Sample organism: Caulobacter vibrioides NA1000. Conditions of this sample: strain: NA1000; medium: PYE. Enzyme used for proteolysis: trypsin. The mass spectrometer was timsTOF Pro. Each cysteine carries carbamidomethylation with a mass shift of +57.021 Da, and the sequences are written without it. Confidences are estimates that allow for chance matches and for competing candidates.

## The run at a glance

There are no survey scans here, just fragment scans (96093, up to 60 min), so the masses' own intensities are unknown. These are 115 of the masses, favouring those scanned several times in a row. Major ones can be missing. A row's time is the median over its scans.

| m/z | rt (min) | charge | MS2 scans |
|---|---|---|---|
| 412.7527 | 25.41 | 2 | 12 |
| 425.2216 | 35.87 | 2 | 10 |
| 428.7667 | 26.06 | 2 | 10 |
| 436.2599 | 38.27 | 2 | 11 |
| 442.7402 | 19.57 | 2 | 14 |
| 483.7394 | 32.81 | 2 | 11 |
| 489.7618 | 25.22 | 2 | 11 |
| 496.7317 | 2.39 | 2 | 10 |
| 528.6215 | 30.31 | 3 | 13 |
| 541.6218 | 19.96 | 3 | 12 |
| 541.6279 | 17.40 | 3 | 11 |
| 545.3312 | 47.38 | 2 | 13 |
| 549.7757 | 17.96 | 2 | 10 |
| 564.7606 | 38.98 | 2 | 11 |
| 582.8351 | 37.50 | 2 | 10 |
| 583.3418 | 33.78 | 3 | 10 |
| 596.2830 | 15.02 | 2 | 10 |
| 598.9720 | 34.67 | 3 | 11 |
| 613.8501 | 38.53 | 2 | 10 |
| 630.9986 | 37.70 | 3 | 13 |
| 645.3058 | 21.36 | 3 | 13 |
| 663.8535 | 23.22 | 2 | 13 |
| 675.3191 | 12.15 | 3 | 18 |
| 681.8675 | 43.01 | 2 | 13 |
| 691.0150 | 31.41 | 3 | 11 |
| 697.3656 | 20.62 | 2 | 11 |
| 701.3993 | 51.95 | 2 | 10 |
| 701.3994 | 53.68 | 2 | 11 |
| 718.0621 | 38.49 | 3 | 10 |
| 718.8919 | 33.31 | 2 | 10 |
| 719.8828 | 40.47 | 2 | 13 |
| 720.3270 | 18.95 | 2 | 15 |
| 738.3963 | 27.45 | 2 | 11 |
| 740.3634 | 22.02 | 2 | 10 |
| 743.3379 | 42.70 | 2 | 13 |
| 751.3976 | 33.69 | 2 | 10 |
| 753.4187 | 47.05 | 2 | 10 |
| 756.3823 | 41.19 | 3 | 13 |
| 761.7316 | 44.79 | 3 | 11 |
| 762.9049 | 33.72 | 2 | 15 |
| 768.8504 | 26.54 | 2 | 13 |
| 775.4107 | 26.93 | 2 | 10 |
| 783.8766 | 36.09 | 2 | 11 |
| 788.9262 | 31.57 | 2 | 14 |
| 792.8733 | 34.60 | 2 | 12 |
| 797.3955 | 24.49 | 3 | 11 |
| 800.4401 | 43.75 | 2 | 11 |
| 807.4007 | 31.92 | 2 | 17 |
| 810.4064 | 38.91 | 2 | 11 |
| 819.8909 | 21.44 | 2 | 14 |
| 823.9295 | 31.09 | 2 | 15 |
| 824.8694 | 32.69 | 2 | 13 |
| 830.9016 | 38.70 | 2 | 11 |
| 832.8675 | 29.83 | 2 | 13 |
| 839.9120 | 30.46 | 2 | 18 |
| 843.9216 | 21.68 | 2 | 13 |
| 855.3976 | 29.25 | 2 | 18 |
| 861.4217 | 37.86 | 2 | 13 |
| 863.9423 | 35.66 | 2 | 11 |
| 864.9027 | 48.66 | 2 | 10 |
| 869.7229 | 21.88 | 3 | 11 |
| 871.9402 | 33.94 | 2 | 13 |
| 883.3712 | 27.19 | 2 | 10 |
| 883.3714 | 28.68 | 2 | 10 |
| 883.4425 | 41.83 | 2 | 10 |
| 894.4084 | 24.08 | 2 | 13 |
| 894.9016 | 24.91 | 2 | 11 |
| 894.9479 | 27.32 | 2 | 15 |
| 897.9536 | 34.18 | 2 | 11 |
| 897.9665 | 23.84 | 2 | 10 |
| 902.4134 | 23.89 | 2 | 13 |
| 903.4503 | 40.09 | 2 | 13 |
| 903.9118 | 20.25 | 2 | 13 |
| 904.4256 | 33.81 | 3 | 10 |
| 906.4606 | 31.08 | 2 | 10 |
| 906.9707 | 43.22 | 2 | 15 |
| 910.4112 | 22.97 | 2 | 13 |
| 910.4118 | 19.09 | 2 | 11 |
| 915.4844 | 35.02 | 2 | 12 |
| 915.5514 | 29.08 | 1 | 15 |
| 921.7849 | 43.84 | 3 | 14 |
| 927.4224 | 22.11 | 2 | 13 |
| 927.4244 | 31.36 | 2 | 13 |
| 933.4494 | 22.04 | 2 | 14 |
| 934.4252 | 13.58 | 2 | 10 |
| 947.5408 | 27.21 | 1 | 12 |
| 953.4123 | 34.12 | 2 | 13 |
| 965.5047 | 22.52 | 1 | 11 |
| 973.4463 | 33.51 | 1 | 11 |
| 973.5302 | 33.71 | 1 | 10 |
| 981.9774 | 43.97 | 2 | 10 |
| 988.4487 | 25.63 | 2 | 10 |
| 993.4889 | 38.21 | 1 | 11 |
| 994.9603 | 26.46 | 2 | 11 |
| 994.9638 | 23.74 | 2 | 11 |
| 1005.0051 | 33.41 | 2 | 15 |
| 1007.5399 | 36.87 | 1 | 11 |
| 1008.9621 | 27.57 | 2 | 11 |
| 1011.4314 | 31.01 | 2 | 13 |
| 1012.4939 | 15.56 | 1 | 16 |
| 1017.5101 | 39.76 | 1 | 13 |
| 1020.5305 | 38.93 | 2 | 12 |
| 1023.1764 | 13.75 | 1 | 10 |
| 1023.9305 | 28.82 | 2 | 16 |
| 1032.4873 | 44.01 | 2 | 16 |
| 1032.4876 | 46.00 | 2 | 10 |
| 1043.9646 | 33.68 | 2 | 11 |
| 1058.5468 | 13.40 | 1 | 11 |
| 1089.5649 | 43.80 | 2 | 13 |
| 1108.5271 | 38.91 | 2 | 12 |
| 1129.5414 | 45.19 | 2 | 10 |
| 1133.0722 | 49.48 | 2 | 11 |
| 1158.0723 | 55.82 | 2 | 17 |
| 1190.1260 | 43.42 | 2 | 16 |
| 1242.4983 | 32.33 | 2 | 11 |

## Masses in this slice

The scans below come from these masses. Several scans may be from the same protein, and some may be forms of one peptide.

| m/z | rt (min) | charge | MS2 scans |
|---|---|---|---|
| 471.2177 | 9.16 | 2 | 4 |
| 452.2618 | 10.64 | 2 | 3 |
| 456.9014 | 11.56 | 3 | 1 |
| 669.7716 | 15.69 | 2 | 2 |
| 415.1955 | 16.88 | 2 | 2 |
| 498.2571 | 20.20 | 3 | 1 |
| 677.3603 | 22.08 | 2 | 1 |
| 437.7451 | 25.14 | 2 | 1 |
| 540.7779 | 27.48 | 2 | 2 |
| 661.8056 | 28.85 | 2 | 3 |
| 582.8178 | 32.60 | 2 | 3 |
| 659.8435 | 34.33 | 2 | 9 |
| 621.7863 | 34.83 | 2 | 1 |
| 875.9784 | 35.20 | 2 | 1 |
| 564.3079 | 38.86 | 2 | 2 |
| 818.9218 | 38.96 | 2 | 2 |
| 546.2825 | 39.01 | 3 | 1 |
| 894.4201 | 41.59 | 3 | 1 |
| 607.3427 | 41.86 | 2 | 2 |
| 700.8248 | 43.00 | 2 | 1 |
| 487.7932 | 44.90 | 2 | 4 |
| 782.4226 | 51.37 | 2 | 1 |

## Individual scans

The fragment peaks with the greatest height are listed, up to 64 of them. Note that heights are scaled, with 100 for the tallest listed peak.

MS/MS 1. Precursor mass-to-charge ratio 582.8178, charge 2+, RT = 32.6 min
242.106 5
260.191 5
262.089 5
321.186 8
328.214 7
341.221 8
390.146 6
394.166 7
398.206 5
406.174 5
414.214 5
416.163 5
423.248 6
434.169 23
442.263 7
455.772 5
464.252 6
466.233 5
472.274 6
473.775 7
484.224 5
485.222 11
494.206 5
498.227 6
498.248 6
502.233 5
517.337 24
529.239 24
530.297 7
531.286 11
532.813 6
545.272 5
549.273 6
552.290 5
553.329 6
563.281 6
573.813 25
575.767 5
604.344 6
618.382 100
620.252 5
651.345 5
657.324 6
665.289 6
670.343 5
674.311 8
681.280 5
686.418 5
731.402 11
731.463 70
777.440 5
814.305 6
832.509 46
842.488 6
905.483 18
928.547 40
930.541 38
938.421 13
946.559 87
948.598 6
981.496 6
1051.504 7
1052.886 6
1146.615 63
Peak labels: 517.34 [y5] | 618.38 [y6] | 731.46 [y7] | 832.51 [y8] | 946.56 [y9] | 473.78 [y9(2+)] | 434.17 [b4] | 928.55 [y9-H2O] | 530.30 [y10-H2O(2+)] | 416.16 [b4-H2O] | 529.24 [b5-H2O] | 406.17 [a4] | 573.81 [p-H2O(2+)]
Interpretation: SMNTLTASVIK (0.99)
Protein: Multifunctional fatty acid oxidation complex subunit alpha FadJ (CCNA_00074, A0A0H3C4F3)

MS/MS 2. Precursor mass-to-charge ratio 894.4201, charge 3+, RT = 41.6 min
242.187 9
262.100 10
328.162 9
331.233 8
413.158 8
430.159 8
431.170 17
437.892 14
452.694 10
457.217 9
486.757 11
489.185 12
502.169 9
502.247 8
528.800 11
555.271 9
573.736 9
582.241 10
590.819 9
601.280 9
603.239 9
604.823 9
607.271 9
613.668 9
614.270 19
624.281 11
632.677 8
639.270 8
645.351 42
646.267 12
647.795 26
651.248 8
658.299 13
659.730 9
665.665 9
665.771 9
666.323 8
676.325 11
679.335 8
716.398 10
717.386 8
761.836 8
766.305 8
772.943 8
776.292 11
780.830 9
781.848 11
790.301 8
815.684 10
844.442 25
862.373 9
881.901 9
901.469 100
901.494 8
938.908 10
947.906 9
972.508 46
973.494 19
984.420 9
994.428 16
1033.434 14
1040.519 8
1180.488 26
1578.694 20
Peak labels: 331.23 [y3] | 645.35 [y7] | 716.40 [y8] | 844.44 [y10] | 901.47 [y11] | 972.51 [y12] | 486.76 [y12(2+)] | 666.32 [y17(2+)] | 766.31 [b8] | 994.43 [b10] | 1180.49 [b12] | 1578.69 [b18] | 242.19 [y2-H2O] | 1033.43 [b11-H2O]
Interpretation: TTGFCAGADLGELGGGGGMAGGAAGGEAALK (0.90)
Protein: Multifunctional fatty acid oxidation complex subunit alpha FadJ (CCNA_00074, A0A0H3C4F3)

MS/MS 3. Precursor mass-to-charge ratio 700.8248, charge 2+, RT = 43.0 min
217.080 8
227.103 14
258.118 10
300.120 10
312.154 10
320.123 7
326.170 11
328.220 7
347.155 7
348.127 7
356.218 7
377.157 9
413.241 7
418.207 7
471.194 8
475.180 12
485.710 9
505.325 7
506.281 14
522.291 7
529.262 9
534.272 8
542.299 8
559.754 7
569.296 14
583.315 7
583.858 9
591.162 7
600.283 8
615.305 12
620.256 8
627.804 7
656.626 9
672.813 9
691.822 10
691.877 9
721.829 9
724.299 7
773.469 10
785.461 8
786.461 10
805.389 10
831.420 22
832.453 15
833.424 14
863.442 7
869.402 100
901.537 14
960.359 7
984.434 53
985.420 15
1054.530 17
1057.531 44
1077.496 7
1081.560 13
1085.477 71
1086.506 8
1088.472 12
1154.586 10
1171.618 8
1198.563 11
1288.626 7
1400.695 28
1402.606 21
Peak labels: 542.30 [y4] | 869.40 [y7] | 984.43 [y8] | 1085.48 [y9] | 1198.56 [y10] | 691.82 [p-H2O(2+)] | 475.18 [int. PDDF]
Interpretation: AMITDPDDFFTK (0.90)
Protein: OmdA-family protein (CCNA_01299, A0A0H3C7M3)

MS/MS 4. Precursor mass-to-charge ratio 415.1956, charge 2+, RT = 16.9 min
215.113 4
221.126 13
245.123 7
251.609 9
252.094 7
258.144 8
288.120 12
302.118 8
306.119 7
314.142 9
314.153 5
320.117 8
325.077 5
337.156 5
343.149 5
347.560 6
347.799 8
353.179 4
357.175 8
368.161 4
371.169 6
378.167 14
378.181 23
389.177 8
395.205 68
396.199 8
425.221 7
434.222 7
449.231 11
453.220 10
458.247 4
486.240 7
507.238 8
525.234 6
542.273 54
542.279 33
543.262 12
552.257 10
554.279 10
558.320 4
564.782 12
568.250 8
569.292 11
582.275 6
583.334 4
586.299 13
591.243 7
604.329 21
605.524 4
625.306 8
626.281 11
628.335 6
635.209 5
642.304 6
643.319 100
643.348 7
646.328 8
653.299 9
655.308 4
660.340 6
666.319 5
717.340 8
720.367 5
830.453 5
Peak labels: 395.21 [y3] | 542.27 [y4] | 643.32 [y5] | 288.12 [b3] | 215.11 [y2-NH3] | 378.18 [y3-NH3] | 625.31 [y5-H2O] | 378.17 [y6-NH3(2+)] | 368.16 [int. FYG]
Interpretation: GETFYGR (0.75)
Protein: Multifunctional fatty acid oxidation complex subunit alpha FadJ (CCNA_00074, A0A0H3C4F3), if the peptide is right

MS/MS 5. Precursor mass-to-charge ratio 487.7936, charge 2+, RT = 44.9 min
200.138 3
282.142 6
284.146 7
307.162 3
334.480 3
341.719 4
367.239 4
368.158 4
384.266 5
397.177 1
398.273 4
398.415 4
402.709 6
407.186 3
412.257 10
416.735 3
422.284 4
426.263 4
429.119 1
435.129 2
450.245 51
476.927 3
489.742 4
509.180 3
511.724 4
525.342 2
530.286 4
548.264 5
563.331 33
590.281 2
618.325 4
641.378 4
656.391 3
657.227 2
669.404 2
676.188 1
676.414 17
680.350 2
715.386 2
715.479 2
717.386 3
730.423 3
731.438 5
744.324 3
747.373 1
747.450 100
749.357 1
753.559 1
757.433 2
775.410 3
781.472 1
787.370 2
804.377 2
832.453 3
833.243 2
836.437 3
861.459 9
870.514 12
Peak labels: 450.25 [y4] | 563.33 [y5] | 676.41 [y6] | 747.45 [y7] | 412.26 [b4] | 525.34 [b5] | 730.42 [y7-NH3] | 282.14 [b3-NH3] | 200.14 [a2]
Interpretation: NIALLGAFR (0.99)
Protein: OmdA-family protein (CCNA_01299, A0A0H3C7M3)

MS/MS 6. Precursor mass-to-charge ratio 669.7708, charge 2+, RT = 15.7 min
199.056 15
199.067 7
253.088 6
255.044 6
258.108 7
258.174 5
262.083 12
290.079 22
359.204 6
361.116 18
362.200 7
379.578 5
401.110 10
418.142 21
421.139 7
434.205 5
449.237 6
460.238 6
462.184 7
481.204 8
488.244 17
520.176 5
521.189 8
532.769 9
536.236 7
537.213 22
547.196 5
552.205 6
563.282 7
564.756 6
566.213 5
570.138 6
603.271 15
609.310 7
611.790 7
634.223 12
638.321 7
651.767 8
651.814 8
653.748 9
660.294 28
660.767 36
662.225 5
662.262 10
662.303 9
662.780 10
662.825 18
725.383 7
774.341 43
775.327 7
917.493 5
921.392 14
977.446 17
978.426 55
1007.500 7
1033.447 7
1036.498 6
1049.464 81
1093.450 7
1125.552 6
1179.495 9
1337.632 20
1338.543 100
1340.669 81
Peak labels: 359.20 [y3] | 488.24 [y4] | 603.27 [y5] | 660.29 [y6] | 774.34 [y7] | 921.39 [y8] | 978.43 [y9] | 1049.46 [y10] | 290.08 [b2] | 361.12 [b3] | 418.14 [b4] | 481.20 [y9-NH3(2+)] | 547.20 [b5-H2O] | 662.23 [b6-NH3] | 262.08 [a2] | 660.77 [p-H2O(2+)] | 1338.54 [p] | 258.11 [int. EAG]
Interpretation: CEAGFNGDESPR (0.99)
Protein: Penicillin-binding protein 1A (pbpY, A0A0H3C958)

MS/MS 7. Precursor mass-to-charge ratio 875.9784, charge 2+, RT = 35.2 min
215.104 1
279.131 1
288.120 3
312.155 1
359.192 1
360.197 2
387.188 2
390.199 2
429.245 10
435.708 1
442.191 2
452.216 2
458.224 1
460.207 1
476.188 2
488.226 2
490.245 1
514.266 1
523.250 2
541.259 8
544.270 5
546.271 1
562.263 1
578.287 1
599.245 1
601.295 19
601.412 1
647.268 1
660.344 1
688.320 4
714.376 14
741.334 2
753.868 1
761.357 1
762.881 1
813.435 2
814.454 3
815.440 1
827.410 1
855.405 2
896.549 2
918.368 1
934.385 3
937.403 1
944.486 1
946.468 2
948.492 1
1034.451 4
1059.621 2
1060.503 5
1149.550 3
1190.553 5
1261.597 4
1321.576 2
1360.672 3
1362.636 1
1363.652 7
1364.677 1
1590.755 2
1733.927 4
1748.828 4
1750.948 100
Peak labels: 896.55 [y8] | 1059.62 [y9] | 578.29 [b5] | 855.41 [b7] | 1360.67 [b12-H2O] | 827.41 [a7] | 1750.95 [p]
Interpretation: KQTYGNYPAQLNILK (0.60)
Protein: Multifunctional fatty acid oxidation complex subunit alpha FadJ (CCNA_00074, A0A0H3C4F3), if the peptide is right
Another precursor seems to contribute: STAVTTEDMVLGDPNAK (2+, m/z 874.92): 359.19 [b4] | 429.25 [y4] | 544.27 [y5] | 601.30 [y6] | 714.38 [y7] | 944.49 [y9]

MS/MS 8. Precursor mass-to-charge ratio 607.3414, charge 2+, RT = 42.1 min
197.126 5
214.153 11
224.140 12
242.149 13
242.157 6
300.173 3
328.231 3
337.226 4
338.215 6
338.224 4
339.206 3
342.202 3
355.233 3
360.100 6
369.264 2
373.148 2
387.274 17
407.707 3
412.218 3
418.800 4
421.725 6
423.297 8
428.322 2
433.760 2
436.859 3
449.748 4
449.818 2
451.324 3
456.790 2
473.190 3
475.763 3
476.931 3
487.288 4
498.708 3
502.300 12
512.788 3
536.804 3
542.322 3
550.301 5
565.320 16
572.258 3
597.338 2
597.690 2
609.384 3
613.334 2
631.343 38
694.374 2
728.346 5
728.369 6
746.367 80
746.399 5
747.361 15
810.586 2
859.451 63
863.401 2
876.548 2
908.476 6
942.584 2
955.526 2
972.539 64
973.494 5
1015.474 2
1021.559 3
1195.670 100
Peak labels: 859.45 [y9] | 972.54 [y10] | 242.15 [b2] | 355.23 [b3] | 421.73 [y9-NH3(2+)] | 955.53 [y10-NH3] | 224.14 [b2-H2O] | 337.23 [b3-H2O] | 214.15 [a2] | 342.20 [int. LID]
Interpretation: QLIDDAAAVLGK (0.60)
Protein: DUF1778 domain-containing protein (CA606_10580, A0A290MZS6), if the peptide is right

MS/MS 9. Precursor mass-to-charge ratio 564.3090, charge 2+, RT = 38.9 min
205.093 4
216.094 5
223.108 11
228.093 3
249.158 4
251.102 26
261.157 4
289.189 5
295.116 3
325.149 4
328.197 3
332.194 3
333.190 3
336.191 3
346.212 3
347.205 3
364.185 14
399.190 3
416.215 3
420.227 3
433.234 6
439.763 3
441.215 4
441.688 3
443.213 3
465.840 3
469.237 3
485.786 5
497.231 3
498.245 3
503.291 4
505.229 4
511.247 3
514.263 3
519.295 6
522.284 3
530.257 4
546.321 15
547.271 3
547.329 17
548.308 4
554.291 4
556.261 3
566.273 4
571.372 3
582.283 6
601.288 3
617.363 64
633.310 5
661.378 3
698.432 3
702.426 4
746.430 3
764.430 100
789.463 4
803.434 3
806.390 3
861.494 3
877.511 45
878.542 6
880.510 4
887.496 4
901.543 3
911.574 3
Peak labels: 346.21 [y3] | 433.23 [y4] | 546.32 [y5] | 617.36 [y6] | 764.43 [y7] | 877.51 [y8] | 251.10 [b2] | 364.19 [b3] | 511.25 [b4] | 582.28 [b5] | 328.20 [y3-H2O] | 416.22 [y4-NH3] | 746.43 [y7-H2O] | 223.11 [a2] | 336.19 [a3] | 554.29 [a5] | 261.16 [int. LF] | 332.19 [int. LFA]
Interpretation: SYLFALSQAK (0.99)
Protein: OmdA-family protein (CCNA_01299, A0A0H3C7M3)

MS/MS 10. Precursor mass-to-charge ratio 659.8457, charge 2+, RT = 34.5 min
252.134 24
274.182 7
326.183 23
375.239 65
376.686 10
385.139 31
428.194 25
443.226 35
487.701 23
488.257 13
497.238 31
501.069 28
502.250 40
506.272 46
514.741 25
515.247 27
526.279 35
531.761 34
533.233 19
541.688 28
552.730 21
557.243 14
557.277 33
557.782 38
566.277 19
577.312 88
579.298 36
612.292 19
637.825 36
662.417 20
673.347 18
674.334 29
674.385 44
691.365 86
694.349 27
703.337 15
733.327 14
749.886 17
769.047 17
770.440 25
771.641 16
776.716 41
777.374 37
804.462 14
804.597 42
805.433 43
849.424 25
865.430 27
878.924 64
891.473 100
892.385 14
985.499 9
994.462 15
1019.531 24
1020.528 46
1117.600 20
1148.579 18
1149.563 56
Peak labels: 274.18 [y2] | 375.24 [y3] | 506.27 [y4] | 577.31 [y5] | 691.37 [y6] | 891.47 [y8] | 1019.53 [y9] | 1148.58 [y10] | 515.25 [b5] | 488.26 [y4-H2O] | 673.35 [y6-H2O] | 674.33 [y6-NH3] | 566.28 [y10-NH3(2+)] | 497.24 [b5-H2O] | 443.23 [int. QSIN]
Interpretation: GLEQSINAMTVR (0.99)
Protein: Penicillin-binding protein 1A (pbpY, A0A0H3C958)

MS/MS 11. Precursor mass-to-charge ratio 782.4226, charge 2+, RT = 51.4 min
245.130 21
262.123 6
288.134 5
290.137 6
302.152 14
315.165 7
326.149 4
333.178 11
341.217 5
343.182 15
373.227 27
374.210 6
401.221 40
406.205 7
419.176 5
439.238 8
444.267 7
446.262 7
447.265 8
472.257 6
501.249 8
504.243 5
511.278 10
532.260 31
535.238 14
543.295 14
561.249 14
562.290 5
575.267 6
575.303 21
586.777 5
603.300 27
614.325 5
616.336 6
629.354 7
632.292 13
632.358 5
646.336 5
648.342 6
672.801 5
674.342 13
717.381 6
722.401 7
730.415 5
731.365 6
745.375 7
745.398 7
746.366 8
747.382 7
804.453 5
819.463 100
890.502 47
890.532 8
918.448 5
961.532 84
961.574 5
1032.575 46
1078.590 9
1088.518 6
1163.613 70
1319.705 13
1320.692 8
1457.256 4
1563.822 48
Peak labels: 333.18 [y3] | 446.26 [y4] | 722.40 [y6] | 819.46 [y7] | 890.50 [y8] | 961.53 [y9] | 1032.58 [y10] | 1163.61 [y11] | 1319.71 [y13] | 245.13 [b2] | 302.15 [b3] | 401.22 [b4] | 532.26 [b5] | 603.30 [b6] | 674.34 [b7] | 745.38 [b8] | 315.17 [y3-H2O] | 373.23 [a4] | 575.30 [a6] | 717.38 [a8] | 1563.82 [p] | 374.21 [int. PYL] | 419.18 [int. MGVM] | 616.34 [int. PYLLE]
Interpretation: LMGVMAAAPYLLEGK (0.90)
Protein: Multifunctional fatty acid oxidation complex subunit alpha FadJ (CCNA_00074, A0A0H3C4F3)

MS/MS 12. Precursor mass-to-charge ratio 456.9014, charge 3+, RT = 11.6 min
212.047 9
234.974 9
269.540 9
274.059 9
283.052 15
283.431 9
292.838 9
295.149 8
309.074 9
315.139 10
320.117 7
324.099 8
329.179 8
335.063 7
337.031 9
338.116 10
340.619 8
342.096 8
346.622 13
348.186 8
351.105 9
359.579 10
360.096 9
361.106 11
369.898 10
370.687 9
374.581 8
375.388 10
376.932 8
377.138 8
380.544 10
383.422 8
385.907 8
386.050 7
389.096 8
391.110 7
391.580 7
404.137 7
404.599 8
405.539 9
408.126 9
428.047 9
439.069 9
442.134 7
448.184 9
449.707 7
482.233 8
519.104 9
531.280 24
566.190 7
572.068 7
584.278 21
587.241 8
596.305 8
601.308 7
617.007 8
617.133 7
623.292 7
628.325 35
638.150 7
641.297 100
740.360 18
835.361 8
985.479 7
Peak labels: 531.28 [y5] | 628.33 [y6] | 641.30 [b7] | 740.36 [b8] | 370.69 [b8(2+)] | 329.18 [y3-H2O] | 623.29 [b7-H2O]
Interpretation: GSGRPADVPPSEAK via the M+1 peak (0.60)
Protein: Multifunctional fatty acid oxidation complex subunit alpha FadJ (CCNA_00074, A0A0H3C4F3), if the peptide is right

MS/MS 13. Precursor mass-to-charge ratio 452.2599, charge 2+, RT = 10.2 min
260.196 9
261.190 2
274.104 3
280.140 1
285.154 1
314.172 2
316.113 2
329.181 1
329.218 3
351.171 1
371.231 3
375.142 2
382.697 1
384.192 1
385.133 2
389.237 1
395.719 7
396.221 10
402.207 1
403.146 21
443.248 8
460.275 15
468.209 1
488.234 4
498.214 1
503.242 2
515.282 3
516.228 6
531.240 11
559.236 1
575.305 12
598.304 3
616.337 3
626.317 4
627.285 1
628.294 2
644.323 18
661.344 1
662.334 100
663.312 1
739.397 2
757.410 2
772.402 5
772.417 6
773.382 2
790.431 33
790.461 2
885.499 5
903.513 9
Peak labels: 260.20 [y2] | 389.24 [y3] | 460.28 [y4] | 575.31 [y5] | 662.33 [y6] | 790.43 [y7] | 395.72 [y7(2+)] | 329.22 [b3] | 515.28 [b5] | 644.32 [b6] | 757.41 [b7] | 371.23 [y3-H2O] | 772.42 [y7-H2O] | 626.32 [b6-H2O] | 739.40 [b7-H2O] | 903.51 [p] | 274.10 [int. SDA] | 314.17 [int. AEI] | 316.11 [int. DAE] | 403.15 [int. SDAE]
Interpretation: IKSDAEIK (0.99)
Protein: Multifunctional fatty acid oxidation complex subunit alpha FadJ (CCNA_00074, A0A0H3C4F3)

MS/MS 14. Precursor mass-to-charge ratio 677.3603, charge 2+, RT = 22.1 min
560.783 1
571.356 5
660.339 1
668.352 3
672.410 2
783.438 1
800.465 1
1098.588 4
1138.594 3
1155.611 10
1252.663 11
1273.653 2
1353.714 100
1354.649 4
Peak labels: 571.36 [y5] | 672.41 [y6] | 800.47 [y7] | 1098.59 [y10] | 1155.61 [y11] | 1252.66 [y12] | 783.44 [y7-NH3] | 1138.59 [y11-NH3] | 668.35 [p-H2O(2+)] | 1353.71 [p]
Interpretation: TPGPNSQTPSVIR (0.99)
Protein: OmdA-family protein (CCNA_01299, A0A0H3C7M3)

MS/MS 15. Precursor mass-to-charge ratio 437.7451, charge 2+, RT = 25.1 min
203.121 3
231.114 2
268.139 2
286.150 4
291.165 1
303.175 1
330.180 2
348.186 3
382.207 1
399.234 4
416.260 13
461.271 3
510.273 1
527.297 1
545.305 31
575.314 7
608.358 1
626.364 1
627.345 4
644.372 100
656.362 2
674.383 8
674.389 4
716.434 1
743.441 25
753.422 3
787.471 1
Peak labels: 303.18 [y2] | 416.26 [y3] | 545.31 [y4] | 644.37 [y5] | 743.44 [y6] | 231.11 [b2] | 330.18 [b3] | 286.15 [y2-NH3] | 399.23 [y3-NH3] | 527.30 [y4-H2O] | 626.36 [y5-H2O] | 627.35 [y5-NH3] | 203.12 [a2]
Interpretation: MVVELQR (0.99)
Protein: Multifunctional fatty acid oxidation complex subunit alpha FadJ (CCNA_00074, A0A0H3C4F3)

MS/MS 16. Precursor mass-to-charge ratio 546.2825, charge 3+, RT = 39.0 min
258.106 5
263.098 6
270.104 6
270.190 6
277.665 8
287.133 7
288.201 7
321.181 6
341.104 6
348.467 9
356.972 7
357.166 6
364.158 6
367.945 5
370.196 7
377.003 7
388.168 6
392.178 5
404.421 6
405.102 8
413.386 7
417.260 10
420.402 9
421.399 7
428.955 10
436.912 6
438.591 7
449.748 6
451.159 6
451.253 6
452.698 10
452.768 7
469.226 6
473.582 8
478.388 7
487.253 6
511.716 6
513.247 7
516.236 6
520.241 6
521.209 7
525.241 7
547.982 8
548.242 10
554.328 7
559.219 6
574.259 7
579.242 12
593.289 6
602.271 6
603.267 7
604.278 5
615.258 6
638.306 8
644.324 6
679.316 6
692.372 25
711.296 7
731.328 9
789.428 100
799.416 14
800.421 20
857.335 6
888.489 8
Peak labels: 288.20 [y2] | 692.37 [y6] | 789.43 [y7] | 888.49 [y8] | 520.24 [b5] | 270.19 [y2-H2O] | 603.27 [b6-H2O] | 731.33 [b7-H2O] | 258.11 [int. DAA] | 287.13 [int. GTQ] | 392.18 [int. VYE]
Interpretation: AVYEGTQVPFDAAIR (0.90)
Protein: Multifunctional fatty acid oxidation complex subunit alpha FadJ (CCNA_00074, A0A0H3C4F3)

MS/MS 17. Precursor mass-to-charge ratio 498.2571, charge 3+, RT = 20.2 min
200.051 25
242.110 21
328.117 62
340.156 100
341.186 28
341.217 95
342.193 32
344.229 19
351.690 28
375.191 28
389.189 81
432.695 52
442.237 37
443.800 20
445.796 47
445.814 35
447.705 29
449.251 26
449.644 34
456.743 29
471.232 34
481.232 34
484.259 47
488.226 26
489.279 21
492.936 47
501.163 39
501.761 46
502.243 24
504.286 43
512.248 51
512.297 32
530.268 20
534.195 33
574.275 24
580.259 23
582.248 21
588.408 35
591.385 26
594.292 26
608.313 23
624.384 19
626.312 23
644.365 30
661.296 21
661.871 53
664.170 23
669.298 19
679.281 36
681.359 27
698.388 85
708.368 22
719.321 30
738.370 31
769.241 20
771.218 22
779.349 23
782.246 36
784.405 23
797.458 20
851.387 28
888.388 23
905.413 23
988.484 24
Peak labels: 341.22 [y3] | 698.39 [y7] | 797.46 [y8] | 626.31 [y12(2+)] | 488.23 [b4] | 681.36 [y7-NH3] | 341.19 [y7-NH3(2+)] | 679.28 [b6-NH3] | 389.19 [b7-H2O(2+)] | 905.41 [b9-H2O]
Interpretation: QLMDHAVAGTQPPK (0.90)
Protein: OmdA-family protein (CCNA_01299, A0A0H3C7M3)

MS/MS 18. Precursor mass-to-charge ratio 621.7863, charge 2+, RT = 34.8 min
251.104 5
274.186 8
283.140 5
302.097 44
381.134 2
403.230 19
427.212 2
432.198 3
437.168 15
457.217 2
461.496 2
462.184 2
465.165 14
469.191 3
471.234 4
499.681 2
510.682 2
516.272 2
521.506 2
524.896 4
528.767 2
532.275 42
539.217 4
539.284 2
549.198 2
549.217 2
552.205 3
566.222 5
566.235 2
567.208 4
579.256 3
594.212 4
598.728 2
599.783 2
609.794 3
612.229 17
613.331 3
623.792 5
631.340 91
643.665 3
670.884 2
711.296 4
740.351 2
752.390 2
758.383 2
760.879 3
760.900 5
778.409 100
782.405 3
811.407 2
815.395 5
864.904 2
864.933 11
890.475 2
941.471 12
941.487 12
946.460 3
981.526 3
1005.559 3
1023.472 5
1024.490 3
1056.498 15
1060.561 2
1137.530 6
Peak labels: 274.19 [y2] | 403.23 [y3] | 532.28 [y4] | 631.34 [y5] | 778.41 [y6] | 941.47 [y7] | 471.23 [y7(2+)] | 1056.50 [y8] | 302.10 [b3] | 465.17 [b4] | 612.23 [b5] | 711.30 [b6] | 613.33 [y5-H2O] | 594.21 [b5-H2O] | 437.17 [a4]
Interpretation: DADYFVEEVR (0.99)
Protein: Penicillin-binding protein 1A (pbpY, A0A0H3C958)

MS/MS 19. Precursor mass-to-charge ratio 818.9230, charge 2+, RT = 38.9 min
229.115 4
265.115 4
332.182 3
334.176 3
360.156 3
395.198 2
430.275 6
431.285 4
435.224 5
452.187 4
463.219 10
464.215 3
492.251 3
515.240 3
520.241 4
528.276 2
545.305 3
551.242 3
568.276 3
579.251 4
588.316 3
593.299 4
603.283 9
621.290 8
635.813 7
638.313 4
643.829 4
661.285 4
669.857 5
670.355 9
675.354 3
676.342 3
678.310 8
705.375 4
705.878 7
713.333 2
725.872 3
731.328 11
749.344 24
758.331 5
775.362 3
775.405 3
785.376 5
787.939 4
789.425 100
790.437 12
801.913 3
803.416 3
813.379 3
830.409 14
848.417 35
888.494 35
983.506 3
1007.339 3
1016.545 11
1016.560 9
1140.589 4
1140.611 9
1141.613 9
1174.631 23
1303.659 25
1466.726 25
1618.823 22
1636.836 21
The same neutral mass as scan 16, at another charge and at about the same time. The peaks in common include that scan's b5, y7 and y8.
Peak labels: 430.28 [y4] | 545.31 [y5] | 789.43 [y7] | 888.49 [y8] | 1016.55 [y9] | 1174.63 [y11] | 1303.66 [y12] | 1466.73 [y13] | 334.18 [b3] | 463.22 [b4] | 520.24 [b5] | 621.29 [b6] | 749.34 [b7] | 848.42 [b8] | 528.28 [y5-NH3] | 675.35 [y6-NH3] | 643.83 [y12-NH3(2+)] | 603.28 [b6-H2O] | 731.33 [b7-H2O] | 830.41 [b8-H2O] | 435.22 [a4] | 1636.84 [p] | 360.16 [int. PFD]
Interpretation: AVYEGTQVPFDAAIR (0.99)
Protein: Multifunctional fatty acid oxidation complex subunit alpha FadJ (CCNA_00074, A0A0H3C4F3)

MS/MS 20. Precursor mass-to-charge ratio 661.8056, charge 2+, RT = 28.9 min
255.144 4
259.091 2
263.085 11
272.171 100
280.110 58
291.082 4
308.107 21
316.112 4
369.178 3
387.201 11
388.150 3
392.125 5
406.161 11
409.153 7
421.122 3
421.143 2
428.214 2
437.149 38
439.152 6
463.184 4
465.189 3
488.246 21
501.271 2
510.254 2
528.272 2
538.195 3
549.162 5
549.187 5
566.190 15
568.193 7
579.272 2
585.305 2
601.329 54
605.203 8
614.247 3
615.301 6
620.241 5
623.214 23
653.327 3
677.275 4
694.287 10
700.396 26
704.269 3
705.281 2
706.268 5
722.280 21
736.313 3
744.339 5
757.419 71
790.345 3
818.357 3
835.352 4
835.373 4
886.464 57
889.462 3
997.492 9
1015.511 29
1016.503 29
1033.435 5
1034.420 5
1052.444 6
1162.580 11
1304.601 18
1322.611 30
Peak labels: 272.17 [y2] | 387.20 [y3] | 488.25 [y4] | 601.33 [y5] | 700.40 [y6] | 757.42 [y7] | 886.46 [y8] | 1015.51 [y9] | 1162.58 [y10] | 308.11 [b2] | 437.15 [b3] | 566.19 [b4] | 623.21 [b5] | 722.28 [b6] | 835.37 [b7] | 255.14 [y2-NH3] | 997.49 [y9-H2O] | 605.20 [b5-H2O] | 704.27 [b6-H2O] | 1033.44 [b9-H2O] | 280.11 [a2] | 409.15 [a3] | 538.20 [a4] | 694.29 [a6] | 1322.61 [p] | 259.09 [int. EE] | 316.11 [int. EEG] | 388.15 [int. FEE-H2O] | 406.16 [int. FEE] | 463.18 [int. FEEG]
Interpretation: CFEEGVITDPR (0.99)
Protein: Multifunctional fatty acid oxidation complex subunit alpha FadJ (CCNA_00074, A0A0H3C4F3)

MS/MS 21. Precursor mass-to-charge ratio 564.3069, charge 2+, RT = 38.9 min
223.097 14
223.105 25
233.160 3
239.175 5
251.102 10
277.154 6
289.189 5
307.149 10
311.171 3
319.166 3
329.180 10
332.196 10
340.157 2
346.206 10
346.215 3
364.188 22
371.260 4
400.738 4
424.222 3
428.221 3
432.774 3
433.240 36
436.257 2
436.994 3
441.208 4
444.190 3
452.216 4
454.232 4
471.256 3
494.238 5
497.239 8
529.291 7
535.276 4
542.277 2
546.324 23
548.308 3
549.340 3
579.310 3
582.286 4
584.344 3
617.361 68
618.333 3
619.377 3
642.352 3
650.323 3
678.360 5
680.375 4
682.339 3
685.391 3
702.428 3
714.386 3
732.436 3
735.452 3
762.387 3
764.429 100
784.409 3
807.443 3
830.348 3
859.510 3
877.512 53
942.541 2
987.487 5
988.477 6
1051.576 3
The same precursor as scan 9 and at about the same time. Recurring here: that scan's b3, b5, y3, y4, y5, y6, y7 and y8.
Peak labels: 346.21 [y3] | 433.24 [y4] | 546.32 [y5] | 617.36 [y6] | 764.43 [y7] | 877.51 [y8] | 251.10 [b2] | 364.19 [b3] | 582.29 [b5] | 329.18 [y3-NH3] | 529.29 [y5-NH3] | 223.11 [a2] | 277.15 [int. YL] | 332.20 [int. LFA] | 424.22 [int. YLF]
Interpretation: SYLFALSQAK (0.99)
Protein: OmdA-family protein (CCNA_01299, A0A0H3C7M3)

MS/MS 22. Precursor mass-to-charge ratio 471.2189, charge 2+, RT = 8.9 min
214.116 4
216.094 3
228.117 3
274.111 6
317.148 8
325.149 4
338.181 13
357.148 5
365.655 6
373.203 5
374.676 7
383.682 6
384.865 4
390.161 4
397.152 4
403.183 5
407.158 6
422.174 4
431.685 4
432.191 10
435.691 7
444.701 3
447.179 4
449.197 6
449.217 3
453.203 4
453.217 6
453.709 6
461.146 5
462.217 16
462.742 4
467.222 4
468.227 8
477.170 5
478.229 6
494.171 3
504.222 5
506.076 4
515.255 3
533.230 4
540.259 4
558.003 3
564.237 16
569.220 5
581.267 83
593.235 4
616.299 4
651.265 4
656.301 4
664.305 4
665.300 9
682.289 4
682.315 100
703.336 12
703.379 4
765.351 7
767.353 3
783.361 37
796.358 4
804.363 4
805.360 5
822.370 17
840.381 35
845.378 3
Peak labels: 338.18 [y2] | 467.22 [y3] | 581.27 [y4] | 682.32 [y5] | 783.36 [y6] | 840.38 [y7] | 449.22 [y3-H2O] | 564.24 [y4-NH3] | 664.31 [y5-H2O] | 765.35 [y6-H2O] | 822.37 [y7-H2O] | 462.22 [p-H2O(2+)] | 407.16 [int. NEY]
Interpretation: TGTTNEYR (0.99)
Protein: Penicillin-binding protein 1A (pbpY, A0A0H3C958)

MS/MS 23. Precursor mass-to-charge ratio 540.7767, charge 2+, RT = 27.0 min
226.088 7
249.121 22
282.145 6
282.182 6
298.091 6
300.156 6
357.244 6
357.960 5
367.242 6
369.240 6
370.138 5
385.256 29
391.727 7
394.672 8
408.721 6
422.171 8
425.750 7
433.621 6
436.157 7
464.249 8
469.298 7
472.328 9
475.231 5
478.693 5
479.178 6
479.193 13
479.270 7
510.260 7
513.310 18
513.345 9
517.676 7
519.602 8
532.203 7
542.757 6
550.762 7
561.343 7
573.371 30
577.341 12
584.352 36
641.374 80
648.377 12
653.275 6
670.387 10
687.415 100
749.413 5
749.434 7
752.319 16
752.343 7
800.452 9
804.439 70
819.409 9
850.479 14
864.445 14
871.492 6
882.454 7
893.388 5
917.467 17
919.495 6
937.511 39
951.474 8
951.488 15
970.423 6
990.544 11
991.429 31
Peak labels: 385.26 [y3] | 513.31 [y4] | 584.35 [y5] | 641.37 [y6] | 804.44 [y7] | 422.17 [b3-H2O] | 479.19 [b4-H2O] | 249.12 [a2]
Interpretation: EFYGAQPLR (0.99)
Protein: Penicillin-binding protein 1A (pbpY, A0A0H3C958)
Another precursor seems to contribute: AASYNTALLR (2+, m/z 540.30): 472.33 [y4] | 573.37 [y5] | 687.42 [y6] | 850.48 [y7] | 937.51 [y8]

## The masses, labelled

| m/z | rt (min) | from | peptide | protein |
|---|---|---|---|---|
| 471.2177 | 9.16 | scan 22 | TGTTNEYR | pbpY |
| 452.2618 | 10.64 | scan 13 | IKSDAEIK | Multifunctional fatty acid oxidation complex subunit alpha FadJ (A0A0H3C4F3) |
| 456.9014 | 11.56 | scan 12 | GSGRPADVPPSEAK via the M+1 peak (uncertain) | Multifunctional fatty acid oxidation complex subunit alpha FadJ (A0A0H3C4F3), if the peptide is right |
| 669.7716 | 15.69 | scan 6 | CEAGFNGDESPR | pbpY |
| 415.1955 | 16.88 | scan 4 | GETFYGR (uncertain) | Multifunctional fatty acid oxidation complex subunit alpha FadJ (A0A0H3C4F3), if the peptide is right |
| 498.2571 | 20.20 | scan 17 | QLMDHAVAGTQPPK | OmdA-family protein (A0A0H3C7M3) |
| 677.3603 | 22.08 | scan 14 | TPGPNSQTPSVIR | OmdA-family protein (A0A0H3C7M3) |
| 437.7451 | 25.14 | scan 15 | MVVELQR | Multifunctional fatty acid oxidation complex subunit alpha FadJ (A0A0H3C4F3) |
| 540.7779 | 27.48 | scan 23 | EFYGAQPLR | pbpY |
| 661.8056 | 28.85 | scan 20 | CFEEGVITDPR | Multifunctional fatty acid oxidation complex subunit alpha FadJ (A0A0H3C4F3) |
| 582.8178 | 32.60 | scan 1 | SMNTLTASVIK | Multifunctional fatty acid oxidation complex subunit alpha FadJ (A0A0H3C4F3) |
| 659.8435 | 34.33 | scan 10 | GLEQSINAMTVR | pbpY |
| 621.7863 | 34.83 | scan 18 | DADYFVEEVR | pbpY |
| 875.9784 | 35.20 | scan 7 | KQTYGNYPAQLNILK (uncertain) | Multifunctional fatty acid oxidation complex subunit alpha FadJ (A0A0H3C4F3), if the peptide is right |
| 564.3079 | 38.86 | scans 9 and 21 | SYLFALSQAK | OmdA-family protein (A0A0H3C7M3) |
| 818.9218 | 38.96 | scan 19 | AVYEGTQVPFDAAIR | Multifunctional fatty acid oxidation complex subunit alpha FadJ (A0A0H3C4F3) |
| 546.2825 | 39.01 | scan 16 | AVYEGTQVPFDAAIR | Multifunctional fatty acid oxidation complex subunit alpha FadJ (A0A0H3C4F3) |
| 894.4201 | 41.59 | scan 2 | TTGFCAGADLGELGGGGGMAGGAAGGEAALK | Multifunctional fatty acid oxidation complex subunit alpha FadJ (A0A0H3C4F3) |
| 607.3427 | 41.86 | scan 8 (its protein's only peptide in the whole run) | QLIDDAAAVLGK (uncertain) | DUF1778 domain-containing protein (A0A290MZS6), if the peptide is right (rests on one peptide) |
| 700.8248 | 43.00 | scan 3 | AMITDPDDFFTK | OmdA-family protein (A0A0H3C7M3) |
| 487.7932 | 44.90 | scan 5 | NIALLGAFR | OmdA-family protein (A0A0H3C7M3) |
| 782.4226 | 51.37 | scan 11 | LMGVMAAAPYLLEGK | Multifunctional fatty acid oxidation complex subunit alpha FadJ (A0A0H3C4F3) |

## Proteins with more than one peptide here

- Scans 1, 2, 11, 13, 15, 16, 19 and 20: 7 peptides of Multifunctional fatty acid oxidation complex subunit alpha FadJ (CCNA_00074, A0A0H3C4F3). These scans cover residues 24-34, 43-50, 59-89, 166-180, 265-279, 585-591 and 649-659 of its 733 residues. Scans 4, 7 and 12 may belong here too.
- Scans 3, 5, 9, 14, 17 and 21: 5 peptides of OmdA-family protein (CCNA_01299, A0A0H3C7M3). These scans cover residues 2-13, 64-72, 94-106, 126-139 and 174-183 of its 208 residues.
- Scans 6, 10, 18, 22 and 23: 5 peptides of Penicillin-binding protein 1A (pbpY, A0A0H3C958). These scans cover residues 270-279, 501-509, 511-522, 604-615 and 659-666 of its 789 residues.